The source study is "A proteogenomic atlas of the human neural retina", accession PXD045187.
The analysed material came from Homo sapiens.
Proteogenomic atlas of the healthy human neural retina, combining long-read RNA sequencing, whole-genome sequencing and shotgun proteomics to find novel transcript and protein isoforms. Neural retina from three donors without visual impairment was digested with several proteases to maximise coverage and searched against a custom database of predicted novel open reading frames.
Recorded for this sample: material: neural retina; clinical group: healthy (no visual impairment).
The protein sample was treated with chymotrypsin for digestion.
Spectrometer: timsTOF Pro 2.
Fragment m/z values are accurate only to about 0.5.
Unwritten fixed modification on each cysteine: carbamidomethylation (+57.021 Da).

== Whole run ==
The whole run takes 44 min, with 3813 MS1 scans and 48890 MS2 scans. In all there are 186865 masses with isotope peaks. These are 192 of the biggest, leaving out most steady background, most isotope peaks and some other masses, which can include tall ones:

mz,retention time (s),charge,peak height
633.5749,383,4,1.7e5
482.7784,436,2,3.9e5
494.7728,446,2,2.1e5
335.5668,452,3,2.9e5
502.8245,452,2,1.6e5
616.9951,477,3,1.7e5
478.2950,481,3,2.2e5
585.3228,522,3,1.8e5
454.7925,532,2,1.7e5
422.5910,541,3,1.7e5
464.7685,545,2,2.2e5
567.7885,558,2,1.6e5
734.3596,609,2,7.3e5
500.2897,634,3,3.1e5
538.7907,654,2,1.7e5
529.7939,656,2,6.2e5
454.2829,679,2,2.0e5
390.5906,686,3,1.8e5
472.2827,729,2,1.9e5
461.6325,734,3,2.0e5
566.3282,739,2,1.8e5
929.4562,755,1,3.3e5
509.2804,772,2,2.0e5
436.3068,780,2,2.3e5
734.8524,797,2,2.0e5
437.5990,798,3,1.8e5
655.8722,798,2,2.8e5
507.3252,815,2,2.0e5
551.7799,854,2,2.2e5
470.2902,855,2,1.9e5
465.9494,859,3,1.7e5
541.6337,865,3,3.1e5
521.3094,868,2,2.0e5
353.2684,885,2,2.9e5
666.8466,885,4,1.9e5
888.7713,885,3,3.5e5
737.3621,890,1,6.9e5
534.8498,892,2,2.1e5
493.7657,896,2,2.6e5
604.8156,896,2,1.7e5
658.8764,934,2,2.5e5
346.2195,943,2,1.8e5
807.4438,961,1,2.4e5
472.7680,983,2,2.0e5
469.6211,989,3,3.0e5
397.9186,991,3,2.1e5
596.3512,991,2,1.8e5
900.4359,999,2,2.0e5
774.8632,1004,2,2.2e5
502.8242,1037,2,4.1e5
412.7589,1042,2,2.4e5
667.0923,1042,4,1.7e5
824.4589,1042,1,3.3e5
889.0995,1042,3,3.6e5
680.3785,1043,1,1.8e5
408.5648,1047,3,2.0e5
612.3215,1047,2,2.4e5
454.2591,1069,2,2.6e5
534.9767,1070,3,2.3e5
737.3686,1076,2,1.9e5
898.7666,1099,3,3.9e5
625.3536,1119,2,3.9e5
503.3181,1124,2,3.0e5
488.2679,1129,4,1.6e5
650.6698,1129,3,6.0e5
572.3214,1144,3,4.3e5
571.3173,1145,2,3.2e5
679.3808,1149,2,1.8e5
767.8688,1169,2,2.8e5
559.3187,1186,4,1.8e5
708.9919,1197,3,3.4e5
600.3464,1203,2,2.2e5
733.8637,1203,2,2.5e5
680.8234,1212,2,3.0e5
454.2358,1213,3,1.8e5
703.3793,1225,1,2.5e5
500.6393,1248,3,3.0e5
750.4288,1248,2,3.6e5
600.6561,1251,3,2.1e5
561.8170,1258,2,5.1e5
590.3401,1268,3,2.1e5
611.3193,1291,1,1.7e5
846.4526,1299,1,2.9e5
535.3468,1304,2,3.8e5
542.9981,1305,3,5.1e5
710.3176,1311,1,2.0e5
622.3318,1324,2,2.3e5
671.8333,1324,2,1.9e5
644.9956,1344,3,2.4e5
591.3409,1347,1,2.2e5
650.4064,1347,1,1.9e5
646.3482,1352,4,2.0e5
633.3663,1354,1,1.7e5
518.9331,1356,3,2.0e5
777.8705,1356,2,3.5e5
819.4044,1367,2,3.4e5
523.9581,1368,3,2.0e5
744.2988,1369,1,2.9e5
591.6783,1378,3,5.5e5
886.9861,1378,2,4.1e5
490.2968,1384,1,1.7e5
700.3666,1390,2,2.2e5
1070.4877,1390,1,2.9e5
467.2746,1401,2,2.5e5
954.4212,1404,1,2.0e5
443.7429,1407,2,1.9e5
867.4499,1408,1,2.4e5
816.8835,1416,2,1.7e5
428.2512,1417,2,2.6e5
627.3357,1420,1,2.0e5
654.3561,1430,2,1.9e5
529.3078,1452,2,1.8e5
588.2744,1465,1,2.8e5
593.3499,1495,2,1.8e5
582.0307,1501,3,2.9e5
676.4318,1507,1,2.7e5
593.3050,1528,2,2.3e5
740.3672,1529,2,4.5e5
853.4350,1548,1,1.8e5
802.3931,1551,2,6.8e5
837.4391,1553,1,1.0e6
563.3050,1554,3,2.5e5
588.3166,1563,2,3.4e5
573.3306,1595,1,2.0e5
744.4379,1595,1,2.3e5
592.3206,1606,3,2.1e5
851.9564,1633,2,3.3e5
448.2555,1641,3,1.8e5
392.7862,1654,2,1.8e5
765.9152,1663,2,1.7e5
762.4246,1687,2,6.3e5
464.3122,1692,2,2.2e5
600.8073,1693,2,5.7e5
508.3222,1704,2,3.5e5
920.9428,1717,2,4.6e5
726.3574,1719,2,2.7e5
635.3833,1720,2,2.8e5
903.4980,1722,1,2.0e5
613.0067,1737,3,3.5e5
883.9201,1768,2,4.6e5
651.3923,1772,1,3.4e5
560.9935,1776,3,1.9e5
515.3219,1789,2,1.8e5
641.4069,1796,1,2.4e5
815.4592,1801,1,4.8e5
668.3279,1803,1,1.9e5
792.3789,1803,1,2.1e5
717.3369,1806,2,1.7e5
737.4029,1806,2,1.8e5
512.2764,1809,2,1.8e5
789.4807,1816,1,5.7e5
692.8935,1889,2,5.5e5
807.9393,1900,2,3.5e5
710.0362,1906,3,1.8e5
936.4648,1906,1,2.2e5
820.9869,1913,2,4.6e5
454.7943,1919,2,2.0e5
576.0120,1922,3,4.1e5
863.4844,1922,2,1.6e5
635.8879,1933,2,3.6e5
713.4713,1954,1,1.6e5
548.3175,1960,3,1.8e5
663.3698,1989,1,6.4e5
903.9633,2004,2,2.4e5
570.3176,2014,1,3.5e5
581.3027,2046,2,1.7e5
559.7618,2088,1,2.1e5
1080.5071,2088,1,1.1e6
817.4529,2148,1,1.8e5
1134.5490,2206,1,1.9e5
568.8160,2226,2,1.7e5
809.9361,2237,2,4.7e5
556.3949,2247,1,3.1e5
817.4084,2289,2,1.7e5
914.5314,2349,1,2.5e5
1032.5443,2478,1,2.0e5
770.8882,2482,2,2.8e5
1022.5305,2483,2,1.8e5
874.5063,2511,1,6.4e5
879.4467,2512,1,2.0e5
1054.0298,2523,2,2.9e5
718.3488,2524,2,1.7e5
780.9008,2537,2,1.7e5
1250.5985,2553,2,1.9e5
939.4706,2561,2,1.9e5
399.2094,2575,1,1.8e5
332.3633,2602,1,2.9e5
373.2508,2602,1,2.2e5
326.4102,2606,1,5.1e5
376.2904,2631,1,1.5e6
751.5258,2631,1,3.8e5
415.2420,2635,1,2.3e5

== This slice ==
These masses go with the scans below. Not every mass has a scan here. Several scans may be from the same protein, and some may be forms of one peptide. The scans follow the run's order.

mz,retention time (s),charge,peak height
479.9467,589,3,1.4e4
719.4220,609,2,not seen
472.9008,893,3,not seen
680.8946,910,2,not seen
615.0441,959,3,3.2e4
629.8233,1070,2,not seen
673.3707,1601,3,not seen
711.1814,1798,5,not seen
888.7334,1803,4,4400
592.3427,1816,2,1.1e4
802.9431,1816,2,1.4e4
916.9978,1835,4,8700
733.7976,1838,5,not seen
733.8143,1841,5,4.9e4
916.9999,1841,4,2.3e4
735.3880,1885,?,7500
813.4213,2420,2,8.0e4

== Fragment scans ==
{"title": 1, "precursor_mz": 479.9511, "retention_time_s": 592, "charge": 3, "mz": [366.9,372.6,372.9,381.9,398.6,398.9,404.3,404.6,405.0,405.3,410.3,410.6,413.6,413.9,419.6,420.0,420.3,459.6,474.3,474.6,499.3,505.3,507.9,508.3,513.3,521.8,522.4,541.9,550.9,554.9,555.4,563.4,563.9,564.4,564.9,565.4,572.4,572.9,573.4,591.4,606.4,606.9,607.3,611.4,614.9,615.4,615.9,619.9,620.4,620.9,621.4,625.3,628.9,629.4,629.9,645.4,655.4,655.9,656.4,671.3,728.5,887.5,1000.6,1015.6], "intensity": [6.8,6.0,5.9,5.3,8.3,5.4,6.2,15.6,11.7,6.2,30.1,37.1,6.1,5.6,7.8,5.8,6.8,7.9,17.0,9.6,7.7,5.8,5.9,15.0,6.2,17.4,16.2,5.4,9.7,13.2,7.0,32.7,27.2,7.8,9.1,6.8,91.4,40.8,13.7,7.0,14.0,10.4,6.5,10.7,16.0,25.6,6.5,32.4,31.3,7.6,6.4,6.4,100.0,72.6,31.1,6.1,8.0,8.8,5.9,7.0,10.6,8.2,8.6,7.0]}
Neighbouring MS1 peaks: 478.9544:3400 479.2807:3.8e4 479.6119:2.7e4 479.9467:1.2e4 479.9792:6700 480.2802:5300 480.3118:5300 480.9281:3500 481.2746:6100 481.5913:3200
Match: KKISRDKSVTIY (99%)
Peak labels: 591.4 = y10 2+, 655.4 = y11 2+, 728.5 = b6, 521.8 = b9 2+, 572.4 = b10 2+, 628.9 = b11 2+, 563.4 = b10-H2O 2+, 619.9 = b11-H2O 2+, 474.3 = precursor-H2O 3+

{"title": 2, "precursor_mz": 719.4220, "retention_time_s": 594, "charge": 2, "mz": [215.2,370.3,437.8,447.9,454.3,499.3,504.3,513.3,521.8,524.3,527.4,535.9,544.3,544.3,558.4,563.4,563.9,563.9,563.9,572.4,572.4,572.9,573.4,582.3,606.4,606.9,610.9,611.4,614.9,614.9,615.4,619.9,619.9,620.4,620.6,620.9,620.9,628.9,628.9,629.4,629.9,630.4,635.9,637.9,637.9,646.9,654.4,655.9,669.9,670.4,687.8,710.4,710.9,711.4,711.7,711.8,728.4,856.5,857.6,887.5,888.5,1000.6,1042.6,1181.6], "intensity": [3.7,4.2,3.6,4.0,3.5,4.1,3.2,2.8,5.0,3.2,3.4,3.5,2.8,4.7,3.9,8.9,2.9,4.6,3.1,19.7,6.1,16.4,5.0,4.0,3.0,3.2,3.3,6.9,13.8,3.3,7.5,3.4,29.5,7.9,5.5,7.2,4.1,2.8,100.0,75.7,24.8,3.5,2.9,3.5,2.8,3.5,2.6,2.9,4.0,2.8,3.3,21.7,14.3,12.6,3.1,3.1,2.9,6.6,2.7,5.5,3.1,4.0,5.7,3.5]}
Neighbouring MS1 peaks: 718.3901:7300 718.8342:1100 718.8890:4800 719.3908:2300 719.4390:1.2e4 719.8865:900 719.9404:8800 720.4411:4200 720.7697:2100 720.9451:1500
The same neutral mass as scan 1, in a different charge state and at about the same time. Recurring here: that scan's b6, b10 2+ and b11 2+.
Match: KKISRDKSVTIY (99%)
Peak labels: 582.3 = y5, 1181.6 = y10, 370.3 = b3, 728.4 = b6, 856.5 = b7, 1042.6 = b9, 572.4 = b10 2+, 628.9 = b11 2+, 563.4 = b10-H2O 2+, 619.9 = b11-H2O 2+, 857.6 = b7 isotope

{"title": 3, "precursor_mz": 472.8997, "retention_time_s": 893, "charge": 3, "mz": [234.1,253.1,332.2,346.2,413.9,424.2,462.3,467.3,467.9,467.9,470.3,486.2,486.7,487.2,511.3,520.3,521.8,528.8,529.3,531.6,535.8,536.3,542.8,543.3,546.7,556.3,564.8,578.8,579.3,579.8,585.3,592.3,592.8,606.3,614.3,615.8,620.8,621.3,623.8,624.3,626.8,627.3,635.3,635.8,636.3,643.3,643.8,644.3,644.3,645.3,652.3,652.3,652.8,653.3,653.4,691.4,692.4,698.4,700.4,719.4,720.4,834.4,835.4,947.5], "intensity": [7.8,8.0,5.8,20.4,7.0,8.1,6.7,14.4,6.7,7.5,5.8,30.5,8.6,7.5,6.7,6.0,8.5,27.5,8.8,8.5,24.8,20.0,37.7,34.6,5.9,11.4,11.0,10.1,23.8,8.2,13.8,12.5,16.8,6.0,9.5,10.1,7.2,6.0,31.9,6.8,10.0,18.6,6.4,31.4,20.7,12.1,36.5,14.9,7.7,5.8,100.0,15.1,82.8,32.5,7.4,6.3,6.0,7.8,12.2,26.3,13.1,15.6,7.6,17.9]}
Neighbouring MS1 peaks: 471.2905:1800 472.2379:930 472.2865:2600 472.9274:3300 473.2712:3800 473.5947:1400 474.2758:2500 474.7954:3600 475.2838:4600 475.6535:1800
Match: LGNRDYIDHVSQ (99%)
Peak labels: 234.1 = y2, 470.3 = y4, 585.3 = y5, 698.4 = y6, 623.8 = y10 2+, 652.3 = y11 2+, 556.3 = b5, 719.4 = b6, 947.5 = b8, 542.8 = b9 2+, 592.3 = b10 2+, 635.8 = b11 2+, 626.8 = b11-H2O 2+, 424.2 = b4-NH3 or b11 3+, 467.3 = precursor-H2O 3+, 720.4 = b6 isotope

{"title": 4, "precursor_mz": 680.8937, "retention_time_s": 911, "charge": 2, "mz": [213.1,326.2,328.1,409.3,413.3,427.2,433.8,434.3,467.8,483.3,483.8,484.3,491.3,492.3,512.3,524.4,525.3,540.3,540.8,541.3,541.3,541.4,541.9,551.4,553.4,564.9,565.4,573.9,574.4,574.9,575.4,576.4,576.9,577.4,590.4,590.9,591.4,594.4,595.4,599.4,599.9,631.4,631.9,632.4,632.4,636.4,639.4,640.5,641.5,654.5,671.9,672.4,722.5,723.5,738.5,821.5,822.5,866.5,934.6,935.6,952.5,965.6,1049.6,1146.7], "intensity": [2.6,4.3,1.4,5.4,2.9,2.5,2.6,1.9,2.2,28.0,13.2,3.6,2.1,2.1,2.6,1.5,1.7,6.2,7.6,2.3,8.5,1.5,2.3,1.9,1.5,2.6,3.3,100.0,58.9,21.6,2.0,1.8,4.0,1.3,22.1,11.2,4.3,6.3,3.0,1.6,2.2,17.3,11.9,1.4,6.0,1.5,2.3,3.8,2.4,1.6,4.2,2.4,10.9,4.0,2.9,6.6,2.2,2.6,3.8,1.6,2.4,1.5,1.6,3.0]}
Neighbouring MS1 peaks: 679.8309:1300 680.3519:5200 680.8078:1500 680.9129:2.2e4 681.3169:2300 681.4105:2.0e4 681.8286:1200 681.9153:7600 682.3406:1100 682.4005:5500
Match: VDPDLVKGKKVY (99%)
Peak labels: 594.4 = y5, 722.5 = y6, 821.5 = y7, 1146.7 = y10, 573.9 = y10 2+, 631.4 = y11 2+, 427.2 = b4, 540.3 = b5, 639.4 = b6, 952.5 = b9, 590.4 = b11 2+, 512.3 = a5, 671.9 = precursor-H2O 2+, 595.4 = y5 isotope, 723.5 = y6 isotope, 822.5 = y7 isotope

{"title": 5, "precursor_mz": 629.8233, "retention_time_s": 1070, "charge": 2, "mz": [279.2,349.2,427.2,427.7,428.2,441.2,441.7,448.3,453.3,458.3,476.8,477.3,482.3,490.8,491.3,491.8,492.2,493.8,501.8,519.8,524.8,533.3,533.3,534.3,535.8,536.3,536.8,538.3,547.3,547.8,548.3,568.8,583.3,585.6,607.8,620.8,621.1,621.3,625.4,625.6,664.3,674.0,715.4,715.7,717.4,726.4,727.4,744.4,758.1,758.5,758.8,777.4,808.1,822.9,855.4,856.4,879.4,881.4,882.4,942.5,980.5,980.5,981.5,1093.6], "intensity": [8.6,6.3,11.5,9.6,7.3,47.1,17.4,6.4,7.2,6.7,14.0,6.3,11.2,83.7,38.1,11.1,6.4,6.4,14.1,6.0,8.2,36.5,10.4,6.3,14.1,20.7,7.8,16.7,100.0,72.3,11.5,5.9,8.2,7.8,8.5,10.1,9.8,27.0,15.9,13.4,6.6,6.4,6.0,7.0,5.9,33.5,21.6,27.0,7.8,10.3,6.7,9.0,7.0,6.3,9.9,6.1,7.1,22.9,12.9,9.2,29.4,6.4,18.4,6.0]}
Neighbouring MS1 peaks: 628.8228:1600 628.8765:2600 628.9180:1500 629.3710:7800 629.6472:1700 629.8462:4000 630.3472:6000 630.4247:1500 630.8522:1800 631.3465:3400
Match: TSKSEPNHVIF (99%)
Peak labels: 279.2 = y2, 726.4 = y6, 855.4 = y7, 942.5 = y8, 535.8 = y9 2+, 533.3 = b5, 744.4 = b7, 881.4 = b8, 441.2 = b8 2+, 980.5 = b9, 490.8 = b9 2+, 1093.6 = b10, 547.3 = b10 2+, 620.8 = precursor-H2O 2+, 856.4 = y7 isotope, 882.4 = b8 isotope

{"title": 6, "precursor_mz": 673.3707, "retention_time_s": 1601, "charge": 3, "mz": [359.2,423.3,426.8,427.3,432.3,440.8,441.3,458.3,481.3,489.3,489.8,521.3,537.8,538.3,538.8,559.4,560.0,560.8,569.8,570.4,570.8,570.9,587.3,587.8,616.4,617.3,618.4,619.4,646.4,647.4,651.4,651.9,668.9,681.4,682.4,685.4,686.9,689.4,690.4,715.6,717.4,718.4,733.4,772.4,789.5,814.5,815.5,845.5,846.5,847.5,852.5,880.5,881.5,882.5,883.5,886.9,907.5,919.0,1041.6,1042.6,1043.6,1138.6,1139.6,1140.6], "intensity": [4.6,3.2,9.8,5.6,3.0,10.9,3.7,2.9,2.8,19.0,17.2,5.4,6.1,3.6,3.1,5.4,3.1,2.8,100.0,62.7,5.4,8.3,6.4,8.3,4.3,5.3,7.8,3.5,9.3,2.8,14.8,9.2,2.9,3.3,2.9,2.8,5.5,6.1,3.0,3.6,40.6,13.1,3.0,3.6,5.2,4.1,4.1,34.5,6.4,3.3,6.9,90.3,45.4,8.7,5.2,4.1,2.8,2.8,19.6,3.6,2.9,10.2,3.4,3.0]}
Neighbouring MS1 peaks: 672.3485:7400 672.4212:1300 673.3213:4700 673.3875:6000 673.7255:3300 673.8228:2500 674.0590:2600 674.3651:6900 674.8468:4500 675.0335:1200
Match: FSRVQVYPPVGAASTPTKL (99%)
Peak labels: 458.3 = y4, 559.4 = y5, 646.4 = y6, 845.5 = y9, 423.3 = y9 2+, 1041.6 = y11, 521.3 = y11 2+, 1138.6 = y12, 569.8 = y12 2+, 814.5 = y16 2+, 618.4 = b5, 880.5 = b7, 440.8 = b7 2+, 489.3 = b8 2+, 537.8 = b9 2+, 587.3 = b10 2+, 686.9 = b13 2+, 651.4 = y13 2+ or b12 2+, 717.4 = y7 or b6, 619.4 = b5 isotope, 647.4 = y6 isotope, 846.5 = y9 isotope, 881.5 = b7 isotope, 1042.6 = y11 isotope, 1139.6 = y12 isotope

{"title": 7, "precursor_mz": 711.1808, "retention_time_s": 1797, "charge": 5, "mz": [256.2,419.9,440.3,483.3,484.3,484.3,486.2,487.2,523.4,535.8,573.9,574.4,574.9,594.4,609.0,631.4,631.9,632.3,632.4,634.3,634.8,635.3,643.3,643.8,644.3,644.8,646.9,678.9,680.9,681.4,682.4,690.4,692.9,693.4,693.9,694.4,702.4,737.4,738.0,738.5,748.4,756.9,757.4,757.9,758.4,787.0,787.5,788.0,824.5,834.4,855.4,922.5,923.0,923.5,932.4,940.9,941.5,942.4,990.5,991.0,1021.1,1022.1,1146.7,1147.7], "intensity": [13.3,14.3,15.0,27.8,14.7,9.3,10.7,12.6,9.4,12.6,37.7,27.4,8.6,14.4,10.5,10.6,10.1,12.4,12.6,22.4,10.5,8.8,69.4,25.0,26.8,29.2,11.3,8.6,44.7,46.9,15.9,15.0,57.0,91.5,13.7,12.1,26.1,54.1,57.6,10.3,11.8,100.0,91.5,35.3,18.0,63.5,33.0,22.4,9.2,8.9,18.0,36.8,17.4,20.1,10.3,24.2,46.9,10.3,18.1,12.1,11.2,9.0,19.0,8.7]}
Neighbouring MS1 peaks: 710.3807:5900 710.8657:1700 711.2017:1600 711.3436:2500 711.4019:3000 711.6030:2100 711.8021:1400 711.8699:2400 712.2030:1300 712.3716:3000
Against scan 4, this peptide measures about 2191.09 Da heavier. Shared peaks include that scan's y5, y10, y10 2+ and y11 2+.
Match: GNRDYIDHVSQVQPVDGVVLVDPDLVKGKKVY (90%)
Peak labels: 594.4 = y5, 1146.7 = y10, 573.9 = y10 2+, 631.4 = y11 2+, 737.4 = y13 2+, 787.0 = y14 2+, 922.5 = y17 2+, 1021.1 = y19 2+, 834.4 = b7, 486.2 = b8 2+, 535.8 = b9 2+, 643.3 = b11 2+, 692.9 = b12 2+, 940.9 = b17 2+, 990.5 = b18 2+, 702.4 = b6-NH3, 680.9 = y19 3+ or y12 2+, 756.9 = b13 2+ or y21 3+, 1147.7 = y10 isotope

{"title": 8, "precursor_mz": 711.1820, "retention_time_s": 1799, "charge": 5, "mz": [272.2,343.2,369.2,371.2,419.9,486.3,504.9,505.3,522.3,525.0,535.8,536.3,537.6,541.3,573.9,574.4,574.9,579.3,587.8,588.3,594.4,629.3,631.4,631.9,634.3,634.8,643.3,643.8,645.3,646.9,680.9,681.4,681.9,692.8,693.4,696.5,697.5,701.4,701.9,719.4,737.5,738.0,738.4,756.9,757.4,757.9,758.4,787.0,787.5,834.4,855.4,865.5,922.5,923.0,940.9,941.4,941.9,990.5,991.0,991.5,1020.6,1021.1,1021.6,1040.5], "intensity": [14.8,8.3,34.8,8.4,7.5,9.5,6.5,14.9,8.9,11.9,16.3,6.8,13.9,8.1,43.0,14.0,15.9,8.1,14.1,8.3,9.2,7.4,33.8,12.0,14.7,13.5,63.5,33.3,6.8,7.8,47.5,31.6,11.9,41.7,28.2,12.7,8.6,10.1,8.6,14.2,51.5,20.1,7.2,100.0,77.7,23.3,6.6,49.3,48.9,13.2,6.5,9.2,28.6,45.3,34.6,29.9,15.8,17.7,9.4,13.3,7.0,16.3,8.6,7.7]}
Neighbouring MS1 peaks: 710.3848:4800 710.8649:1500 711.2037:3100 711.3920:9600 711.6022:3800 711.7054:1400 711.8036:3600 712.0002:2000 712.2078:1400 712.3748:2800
Same precursor as scan 7 and at about the same time. Shared peaks include that scan's b18 2+, y5, y10 2+, y11 2+, y13 2+, y14 2+, y17 2+ and y19 2+.
Match: GNRDYIDHVSQVQPVDGVVLVDPDLVKGKKVY (99%)
Peak labels: 594.4 = y5, 573.9 = y10 2+, 631.4 = y11 2+, 737.5 = y13 2+, 787.0 = y14 2+, 922.5 = y17 2+, 1021.1 = y19 2+, 719.4 = b6, 834.4 = b7, 486.3 = b8 2+, 535.8 = b9 2+, 579.3 = b10 2+, 643.3 = b11 2+, 692.8 = b12 2+, 940.9 = b17 2+, 990.5 = b18 2+, 1040.5 = b19 2+, 588.3 = b5-H2O, 701.4 = b6-H2O, 680.9 = y19 3+ or y12 2+, 756.9 = b13 2+ or y21 3+

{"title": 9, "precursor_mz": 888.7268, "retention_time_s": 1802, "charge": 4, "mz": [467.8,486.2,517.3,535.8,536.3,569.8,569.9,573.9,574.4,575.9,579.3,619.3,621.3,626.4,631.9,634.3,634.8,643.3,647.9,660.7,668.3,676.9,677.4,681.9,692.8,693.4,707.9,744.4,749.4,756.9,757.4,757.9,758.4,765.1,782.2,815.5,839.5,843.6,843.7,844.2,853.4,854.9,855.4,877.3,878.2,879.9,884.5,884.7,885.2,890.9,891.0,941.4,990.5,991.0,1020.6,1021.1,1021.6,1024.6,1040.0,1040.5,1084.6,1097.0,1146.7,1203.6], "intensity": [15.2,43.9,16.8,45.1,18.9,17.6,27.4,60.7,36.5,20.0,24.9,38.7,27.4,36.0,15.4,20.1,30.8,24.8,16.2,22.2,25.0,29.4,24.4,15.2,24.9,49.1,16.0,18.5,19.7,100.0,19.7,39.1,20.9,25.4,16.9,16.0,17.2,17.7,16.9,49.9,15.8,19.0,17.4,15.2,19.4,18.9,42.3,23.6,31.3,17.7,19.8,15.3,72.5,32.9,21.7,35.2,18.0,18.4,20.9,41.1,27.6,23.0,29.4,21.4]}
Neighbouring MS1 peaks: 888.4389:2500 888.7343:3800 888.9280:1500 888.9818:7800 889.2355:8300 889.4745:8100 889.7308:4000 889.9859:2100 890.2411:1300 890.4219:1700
Same neutral mass as scan 8, at another charge and at about the same time. Shared peaks include that scan's b9 2+, b10 2+, b11 2+, b12 2+, b18 2+, b19 2+, y10 2+ and y19 2+.
Match: GNRDYIDHVSQVQPVDGVVLVDPDLVKGKKVY (90%)
Peak labels: 1146.7 = y10, 573.9 = y10 2+, 1021.1 = y19 2+, 1084.6 = y20 2+, 486.2 = b8 2+, 535.8 = b9 2+, 579.3 = b10 2+, 643.3 = b11 2+, 692.8 = b12 2+, 854.9 = b15 2+, 990.5 = b18 2+, 1040.5 = b19 2+, 1203.6 = b22 2+, 756.9 = b13 2+ or y21 3+, 884.5 = precursor-H2O 4+

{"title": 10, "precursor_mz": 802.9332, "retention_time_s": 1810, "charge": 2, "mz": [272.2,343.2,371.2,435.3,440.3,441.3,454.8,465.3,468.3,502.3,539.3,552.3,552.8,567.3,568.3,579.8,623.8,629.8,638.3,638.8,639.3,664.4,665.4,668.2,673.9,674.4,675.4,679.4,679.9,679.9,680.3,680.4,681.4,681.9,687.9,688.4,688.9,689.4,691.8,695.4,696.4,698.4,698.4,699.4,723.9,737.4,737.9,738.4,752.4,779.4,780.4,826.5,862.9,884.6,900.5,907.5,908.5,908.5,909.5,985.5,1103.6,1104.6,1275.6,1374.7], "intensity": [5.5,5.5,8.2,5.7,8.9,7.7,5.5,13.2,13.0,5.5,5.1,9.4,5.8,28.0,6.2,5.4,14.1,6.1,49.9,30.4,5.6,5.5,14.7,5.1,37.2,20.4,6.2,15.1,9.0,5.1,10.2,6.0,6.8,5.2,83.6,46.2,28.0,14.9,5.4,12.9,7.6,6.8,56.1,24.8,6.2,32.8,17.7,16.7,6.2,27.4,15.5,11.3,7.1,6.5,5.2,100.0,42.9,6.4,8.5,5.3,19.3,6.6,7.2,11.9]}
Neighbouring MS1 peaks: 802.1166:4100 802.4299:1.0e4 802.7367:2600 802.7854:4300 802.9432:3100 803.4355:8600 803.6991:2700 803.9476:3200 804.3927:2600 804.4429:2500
Match: IDHVSQVQPVDGVVL (99%)
Peak labels: 502.3 = y5, 698.4 = y7, 826.5 = y8, 465.3 = b4, 552.3 = b5, 680.3 = b6, 779.4 = b7, 907.5 = b8, 1103.6 = b10, 1275.6 = b12, 638.3 = b12 2+, 1374.7 = b13, 687.9 = b13 2+, 737.4 = b14 2+ or y14-H2O 2+, 699.4 = y7 isotope, 780.4 = b7 isotope, 908.5 = b8 isotope, 1104.6 = b10 isotope

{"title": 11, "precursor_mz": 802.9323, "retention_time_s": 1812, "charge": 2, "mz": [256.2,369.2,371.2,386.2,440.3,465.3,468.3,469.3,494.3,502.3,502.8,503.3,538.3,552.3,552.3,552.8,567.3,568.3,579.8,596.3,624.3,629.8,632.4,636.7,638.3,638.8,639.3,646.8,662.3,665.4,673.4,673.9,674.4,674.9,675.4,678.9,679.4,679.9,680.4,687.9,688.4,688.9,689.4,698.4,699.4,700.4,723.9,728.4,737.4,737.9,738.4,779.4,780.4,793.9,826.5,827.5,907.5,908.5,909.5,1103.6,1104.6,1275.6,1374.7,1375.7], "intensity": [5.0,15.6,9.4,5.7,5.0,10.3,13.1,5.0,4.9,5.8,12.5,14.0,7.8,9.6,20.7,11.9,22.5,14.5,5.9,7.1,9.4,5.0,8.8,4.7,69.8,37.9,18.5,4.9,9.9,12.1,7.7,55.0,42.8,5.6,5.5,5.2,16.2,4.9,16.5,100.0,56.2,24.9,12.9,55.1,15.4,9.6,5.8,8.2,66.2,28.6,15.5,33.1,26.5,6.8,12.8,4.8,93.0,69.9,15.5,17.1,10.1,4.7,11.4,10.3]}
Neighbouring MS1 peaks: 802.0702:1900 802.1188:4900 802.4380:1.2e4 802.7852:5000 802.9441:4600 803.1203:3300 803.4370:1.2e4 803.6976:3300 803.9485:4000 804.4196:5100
The same precursor as scan 10 and at about the same time. Recurring here: scan 10's b10, b12, b12 2+, b13, b13 2+, y5, y7 and y8.
Match: IDHVSQVQPVDGVVL (99%)
Peak labels: 502.3 = y5, 698.4 = y7, 826.5 = y8, 465.3 = b4, 552.3 = b5, 680.4 = b6, 779.4 = b7, 907.5 = b8, 502.8 = b9 2+, 1103.6 = b10, 1275.6 = b12, 638.3 = b12 2+, 1374.7 = b13, 687.9 = b13 2+, 369.2 = y4-H2O, 662.3 = b6-H2O, 737.4 = b14 2+ or y14-H2O 2+, 793.9 = precursor-H2O 2+, 699.4 = y7 isotope, 827.5 = y8 isotope, 1104.6 = b10 isotope, 1375.7 = b13 isotope

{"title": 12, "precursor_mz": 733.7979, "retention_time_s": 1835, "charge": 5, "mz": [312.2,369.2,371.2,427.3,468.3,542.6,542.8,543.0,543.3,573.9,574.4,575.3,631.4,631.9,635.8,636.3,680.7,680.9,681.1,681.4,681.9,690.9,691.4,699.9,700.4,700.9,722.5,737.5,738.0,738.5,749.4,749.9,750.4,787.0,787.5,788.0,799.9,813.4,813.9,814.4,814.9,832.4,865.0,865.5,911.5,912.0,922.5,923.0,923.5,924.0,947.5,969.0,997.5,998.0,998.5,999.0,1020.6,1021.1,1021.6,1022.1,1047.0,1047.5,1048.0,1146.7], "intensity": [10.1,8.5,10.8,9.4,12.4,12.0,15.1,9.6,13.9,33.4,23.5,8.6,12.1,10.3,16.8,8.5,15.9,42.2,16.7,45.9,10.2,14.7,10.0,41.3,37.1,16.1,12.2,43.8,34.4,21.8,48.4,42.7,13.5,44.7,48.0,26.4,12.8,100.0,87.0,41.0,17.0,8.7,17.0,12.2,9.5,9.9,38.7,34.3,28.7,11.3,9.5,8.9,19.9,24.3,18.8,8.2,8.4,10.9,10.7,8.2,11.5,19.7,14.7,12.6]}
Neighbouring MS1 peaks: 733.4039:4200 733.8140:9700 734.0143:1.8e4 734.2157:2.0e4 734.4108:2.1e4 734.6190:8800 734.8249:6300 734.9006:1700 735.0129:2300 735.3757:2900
Relative to scan 9, this peptide measures about 113.08 Da heavier. Shared peaks include scan 9's y10, y10 2+ and y19 2+. Moved by the same mass, divided by the ion's charge: scan 9's b8 2+ to 542.8 (b9 2+ here), b10 2+ to 635.8 (b11 2+ here), b11 2+ to 699.9 (b12 2+ here), b12 2+ to 749.4 (b13 2+ here).
Match: LGNRDYIDHVSQVQPVDGVVLVDPDLVKGKKVY (99%)
Peak labels: 722.5 = y6, 1146.7 = y10, 573.9 = y10 2+, 631.4 = y11 2+, 737.5 = y13 2+, 787.0 = y14 2+, 865.0 = y16 2+, 922.5 = y17 2+, 1021.1 = y19 2+, 832.4 = b7, 947.5 = b8, 542.8 = b9 2+, 635.8 = b11 2+, 699.9 = b12 2+, 749.4 = b13 2+, 813.4 = b14 2+, 969.0 = b17 2+, 998.0 = b18 2+, 1047.5 = b19 2+, 680.9 = y19 3+ or y12 2+, 911.5 = b16 2+ or b25 3+

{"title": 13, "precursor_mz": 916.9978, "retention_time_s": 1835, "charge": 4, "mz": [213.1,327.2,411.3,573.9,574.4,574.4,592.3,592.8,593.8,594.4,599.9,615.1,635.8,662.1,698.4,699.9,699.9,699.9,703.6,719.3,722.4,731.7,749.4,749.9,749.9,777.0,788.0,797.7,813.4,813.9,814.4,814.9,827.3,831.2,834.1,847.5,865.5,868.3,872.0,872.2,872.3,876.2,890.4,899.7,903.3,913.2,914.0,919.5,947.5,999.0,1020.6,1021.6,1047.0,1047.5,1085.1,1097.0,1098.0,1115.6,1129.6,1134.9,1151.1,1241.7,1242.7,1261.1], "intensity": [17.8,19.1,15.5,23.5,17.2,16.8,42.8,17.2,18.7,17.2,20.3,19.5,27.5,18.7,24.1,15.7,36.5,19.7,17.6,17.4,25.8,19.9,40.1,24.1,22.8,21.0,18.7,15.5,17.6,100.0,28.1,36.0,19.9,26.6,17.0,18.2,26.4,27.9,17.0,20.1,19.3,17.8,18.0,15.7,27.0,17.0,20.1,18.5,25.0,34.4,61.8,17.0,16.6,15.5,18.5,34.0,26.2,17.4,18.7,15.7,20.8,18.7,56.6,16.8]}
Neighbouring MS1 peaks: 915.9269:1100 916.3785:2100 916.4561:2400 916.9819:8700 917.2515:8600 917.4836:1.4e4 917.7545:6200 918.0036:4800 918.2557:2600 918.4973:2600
Same neutral mass as scan 12, at another charge and at about the same time. The peaks in common include that scan's b8, b11 2+, b12 2+, b13 2+, b14 2+, y6, y10 2+ and y16 2+.
Match: LGNRDYIDHVSQVQPVDGVVLVDPDLVKGKKVY (99%)
Peak labels: 594.4 = y5, 722.4 = y6, 411.3 = y7 2+, 573.9 = y10 2+, 865.5 = y16 2+, 1020.6 = y19 2+, 1085.1 = y20 2+, 1241.7 = y23 2+, 719.3 = b6, 947.5 = b8, 592.3 = b10 2+, 635.8 = b11 2+, 699.9 = b12 2+, 749.4 = b13 2+, 813.4 = b14 2+, 1047.0 = b19 2+, 1097.0 = b20 2+, 814.4 = b7-H2O, 919.5 = a8, 1242.7 = a11

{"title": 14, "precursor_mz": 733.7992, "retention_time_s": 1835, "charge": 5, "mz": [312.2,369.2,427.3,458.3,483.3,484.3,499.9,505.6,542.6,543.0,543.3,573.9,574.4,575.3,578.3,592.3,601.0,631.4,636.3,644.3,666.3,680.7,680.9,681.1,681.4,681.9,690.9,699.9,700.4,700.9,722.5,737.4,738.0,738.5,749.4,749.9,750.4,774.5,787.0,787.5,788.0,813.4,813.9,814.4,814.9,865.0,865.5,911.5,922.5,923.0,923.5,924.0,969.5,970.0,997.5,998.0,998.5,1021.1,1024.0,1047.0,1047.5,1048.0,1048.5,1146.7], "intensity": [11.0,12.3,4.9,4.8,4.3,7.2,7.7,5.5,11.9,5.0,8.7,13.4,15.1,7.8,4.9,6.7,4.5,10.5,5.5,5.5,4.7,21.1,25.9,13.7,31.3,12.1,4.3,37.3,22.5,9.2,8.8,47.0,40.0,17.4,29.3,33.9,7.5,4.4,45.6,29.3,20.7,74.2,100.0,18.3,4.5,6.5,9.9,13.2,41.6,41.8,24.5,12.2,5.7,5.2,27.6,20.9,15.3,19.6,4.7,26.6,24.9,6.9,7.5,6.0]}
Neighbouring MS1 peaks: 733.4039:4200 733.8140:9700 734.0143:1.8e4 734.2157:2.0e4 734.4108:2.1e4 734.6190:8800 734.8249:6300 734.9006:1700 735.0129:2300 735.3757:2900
Same neutral mass as scan 13, at another charge and at about the same time. Shared peaks include scan 13's b10 2+, b12 2+, b13 2+, b14 2+, b19 2+, y6, y10 2+ and y16 2+.
Match: LGNRDYIDHVSQVQPVDGVVLVDPDLVKGKKVY (99%)
Peak labels: 722.5 = y6, 1146.7 = y10, 573.9 = y10 2+, 631.4 = y11 2+, 737.4 = y13 2+, 787.0 = y14 2+, 865.0 = y16 2+, 922.5 = y17 2+, 1021.1 = y19 2+, 543.0 = b9 2+, 592.3 = b10 2+, 699.9 = b12 2+, 749.4 = b13 2+, 813.4 = b14 2+, 997.5 = b18 2+, 1047.0 = b19 2+, 680.7 = y19 3+ or y12 2+, 911.5 = b16 2+ or b25 3+

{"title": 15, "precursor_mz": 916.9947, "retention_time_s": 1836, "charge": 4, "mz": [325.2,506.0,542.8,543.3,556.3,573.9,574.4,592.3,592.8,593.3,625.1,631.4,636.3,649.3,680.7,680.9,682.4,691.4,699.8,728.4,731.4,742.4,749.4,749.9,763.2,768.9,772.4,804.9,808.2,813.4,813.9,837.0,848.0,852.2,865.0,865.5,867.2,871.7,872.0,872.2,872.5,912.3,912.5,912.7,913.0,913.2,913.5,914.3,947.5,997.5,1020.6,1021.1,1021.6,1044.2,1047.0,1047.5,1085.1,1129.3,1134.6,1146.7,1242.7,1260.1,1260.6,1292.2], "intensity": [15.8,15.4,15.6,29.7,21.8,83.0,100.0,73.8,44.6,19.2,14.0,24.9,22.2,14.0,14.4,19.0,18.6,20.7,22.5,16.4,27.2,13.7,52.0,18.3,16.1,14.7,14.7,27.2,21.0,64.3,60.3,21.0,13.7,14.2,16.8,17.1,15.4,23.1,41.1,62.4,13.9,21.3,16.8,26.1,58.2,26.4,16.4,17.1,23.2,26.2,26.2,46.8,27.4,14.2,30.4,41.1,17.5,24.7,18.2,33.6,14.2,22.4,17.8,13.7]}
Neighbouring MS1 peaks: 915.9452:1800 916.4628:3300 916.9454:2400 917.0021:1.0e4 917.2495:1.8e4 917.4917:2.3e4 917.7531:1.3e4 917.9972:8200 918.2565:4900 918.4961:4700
Same neutral mass as scan 12, at another charge and at about the same time. Recurring here: scan 12's b13 2+, b14 2+, b19 2+, y10, y10 2+, y11 2+, y16 2+ and y19 2+.
Match: LGNRDYIDHVSQVQPVDGVVLVDPDLVKGKKVY (99%)
Peak labels: 1146.7 = y10, 573.9 = y10 2+, 631.4 = y11 2+, 865.0 = y16 2+, 1021.1 = y19 2+, 1085.1 = y20 2+, 1134.6 = y21 2+, 556.3 = b5, 947.5 = b8, 542.8 = b9 2+, 592.3 = b10 2+, 699.8 = b12 2+, 749.4 = b13 2+, 813.4 = b14 2+, 997.5 = b18 2+, 1047.5 = b19 2+, 1260.1 = b23 2+, 1242.7 = a11, 680.9 = y12 2+ or y19 3+, 912.7 = precursor-H2O 4+

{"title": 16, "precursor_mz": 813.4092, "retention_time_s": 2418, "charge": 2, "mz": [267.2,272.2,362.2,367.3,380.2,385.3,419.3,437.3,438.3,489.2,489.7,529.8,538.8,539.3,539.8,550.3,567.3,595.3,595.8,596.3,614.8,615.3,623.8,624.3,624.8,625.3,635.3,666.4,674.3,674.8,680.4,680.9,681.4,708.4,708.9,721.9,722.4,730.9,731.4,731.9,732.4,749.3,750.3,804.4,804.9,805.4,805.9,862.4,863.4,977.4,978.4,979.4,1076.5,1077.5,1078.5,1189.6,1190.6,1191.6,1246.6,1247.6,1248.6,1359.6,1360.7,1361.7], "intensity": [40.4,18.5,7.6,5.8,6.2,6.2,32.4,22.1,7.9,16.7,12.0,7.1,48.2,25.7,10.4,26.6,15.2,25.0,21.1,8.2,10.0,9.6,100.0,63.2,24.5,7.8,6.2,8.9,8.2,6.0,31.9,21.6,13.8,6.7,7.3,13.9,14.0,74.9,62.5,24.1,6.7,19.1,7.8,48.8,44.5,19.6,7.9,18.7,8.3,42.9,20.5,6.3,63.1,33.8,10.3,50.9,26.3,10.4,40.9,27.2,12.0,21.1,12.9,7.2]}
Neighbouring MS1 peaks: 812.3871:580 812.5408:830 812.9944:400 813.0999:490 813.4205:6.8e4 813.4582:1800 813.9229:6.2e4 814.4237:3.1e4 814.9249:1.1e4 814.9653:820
Match: RYGQEDIDVIGLTF (99%)
Peak labels: 267.2 = y2, 380.2 = y3, 437.3 = y4, 550.3 = y5, 749.3 = b6, 862.4 = b7, 977.4 = b8, 489.2 = b8 2+, 1076.5 = b9, 538.8 = b9 2+, 1189.6 = b10, 595.3 = b10 2+, 1246.6 = b11, 623.8 = b11 2+, 1359.6 = b12, 680.4 = b12 2+, 730.9 = b13 2+, 362.2 = y3-H2O, 419.3 = y4-H2O, 529.8 = b9-H2O 2+, 804.4 = precursor-H2O 2+, 438.3 = y4 isotope, 750.3 = b6 isotope, 863.4 = b7 isotope, 978.4 = b8 isotope, 1077.5 = b9 isotope, 1190.6 = b10 isotope, 1247.6 = b11 isotope, 1360.7 = b12 isotope

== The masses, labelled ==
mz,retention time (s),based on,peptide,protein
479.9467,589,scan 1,KKISRDKSVTIY,SAG
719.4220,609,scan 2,KKISRDKSVTIY,SAG
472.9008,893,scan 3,LGNRDYIDHVSQ,SAG
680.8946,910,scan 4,VDPDLVKGKKVY,SAG
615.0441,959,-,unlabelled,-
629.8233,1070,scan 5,TSKSEPNHVIF,SAG
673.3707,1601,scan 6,FSRVQVYPPVGAASTPTKL,SAG
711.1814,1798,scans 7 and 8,GNRDYIDHVSQVQPVDGVVLVDPDLVKGKKVY,SAG
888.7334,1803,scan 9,GNRDYIDHVSQVQPVDGVVLVDPDLVKGKKVY,SAG
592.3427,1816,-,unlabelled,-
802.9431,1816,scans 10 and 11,IDHVSQVQPVDGVVL,SAG
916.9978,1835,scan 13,LGNRDYIDHVSQVQPVDGVVLVDPDLVKGKKVY,SAG
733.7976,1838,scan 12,LGNRDYIDHVSQVQPVDGVVLVDPDLVKGKKVY,SAG
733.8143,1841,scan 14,LGNRDYIDHVSQVQPVDGVVLVDPDLVKGKKVY,SAG
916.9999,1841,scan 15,LGNRDYIDHVSQVQPVDGVVLVDPDLVKGKKVY,SAG
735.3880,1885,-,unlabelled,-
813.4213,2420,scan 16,RYGQEDIDVIGLTF,SAG

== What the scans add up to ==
- Scans 1, 2, 3, 4, 5, 6, 7, 8, 9, 10, 11, 12, 13, 14, 15 and 16: 9 peptides of S-arrestin (SAG, P10523). These scans cover residues 7-62, 70-83 and 89-107 of its 405 residues.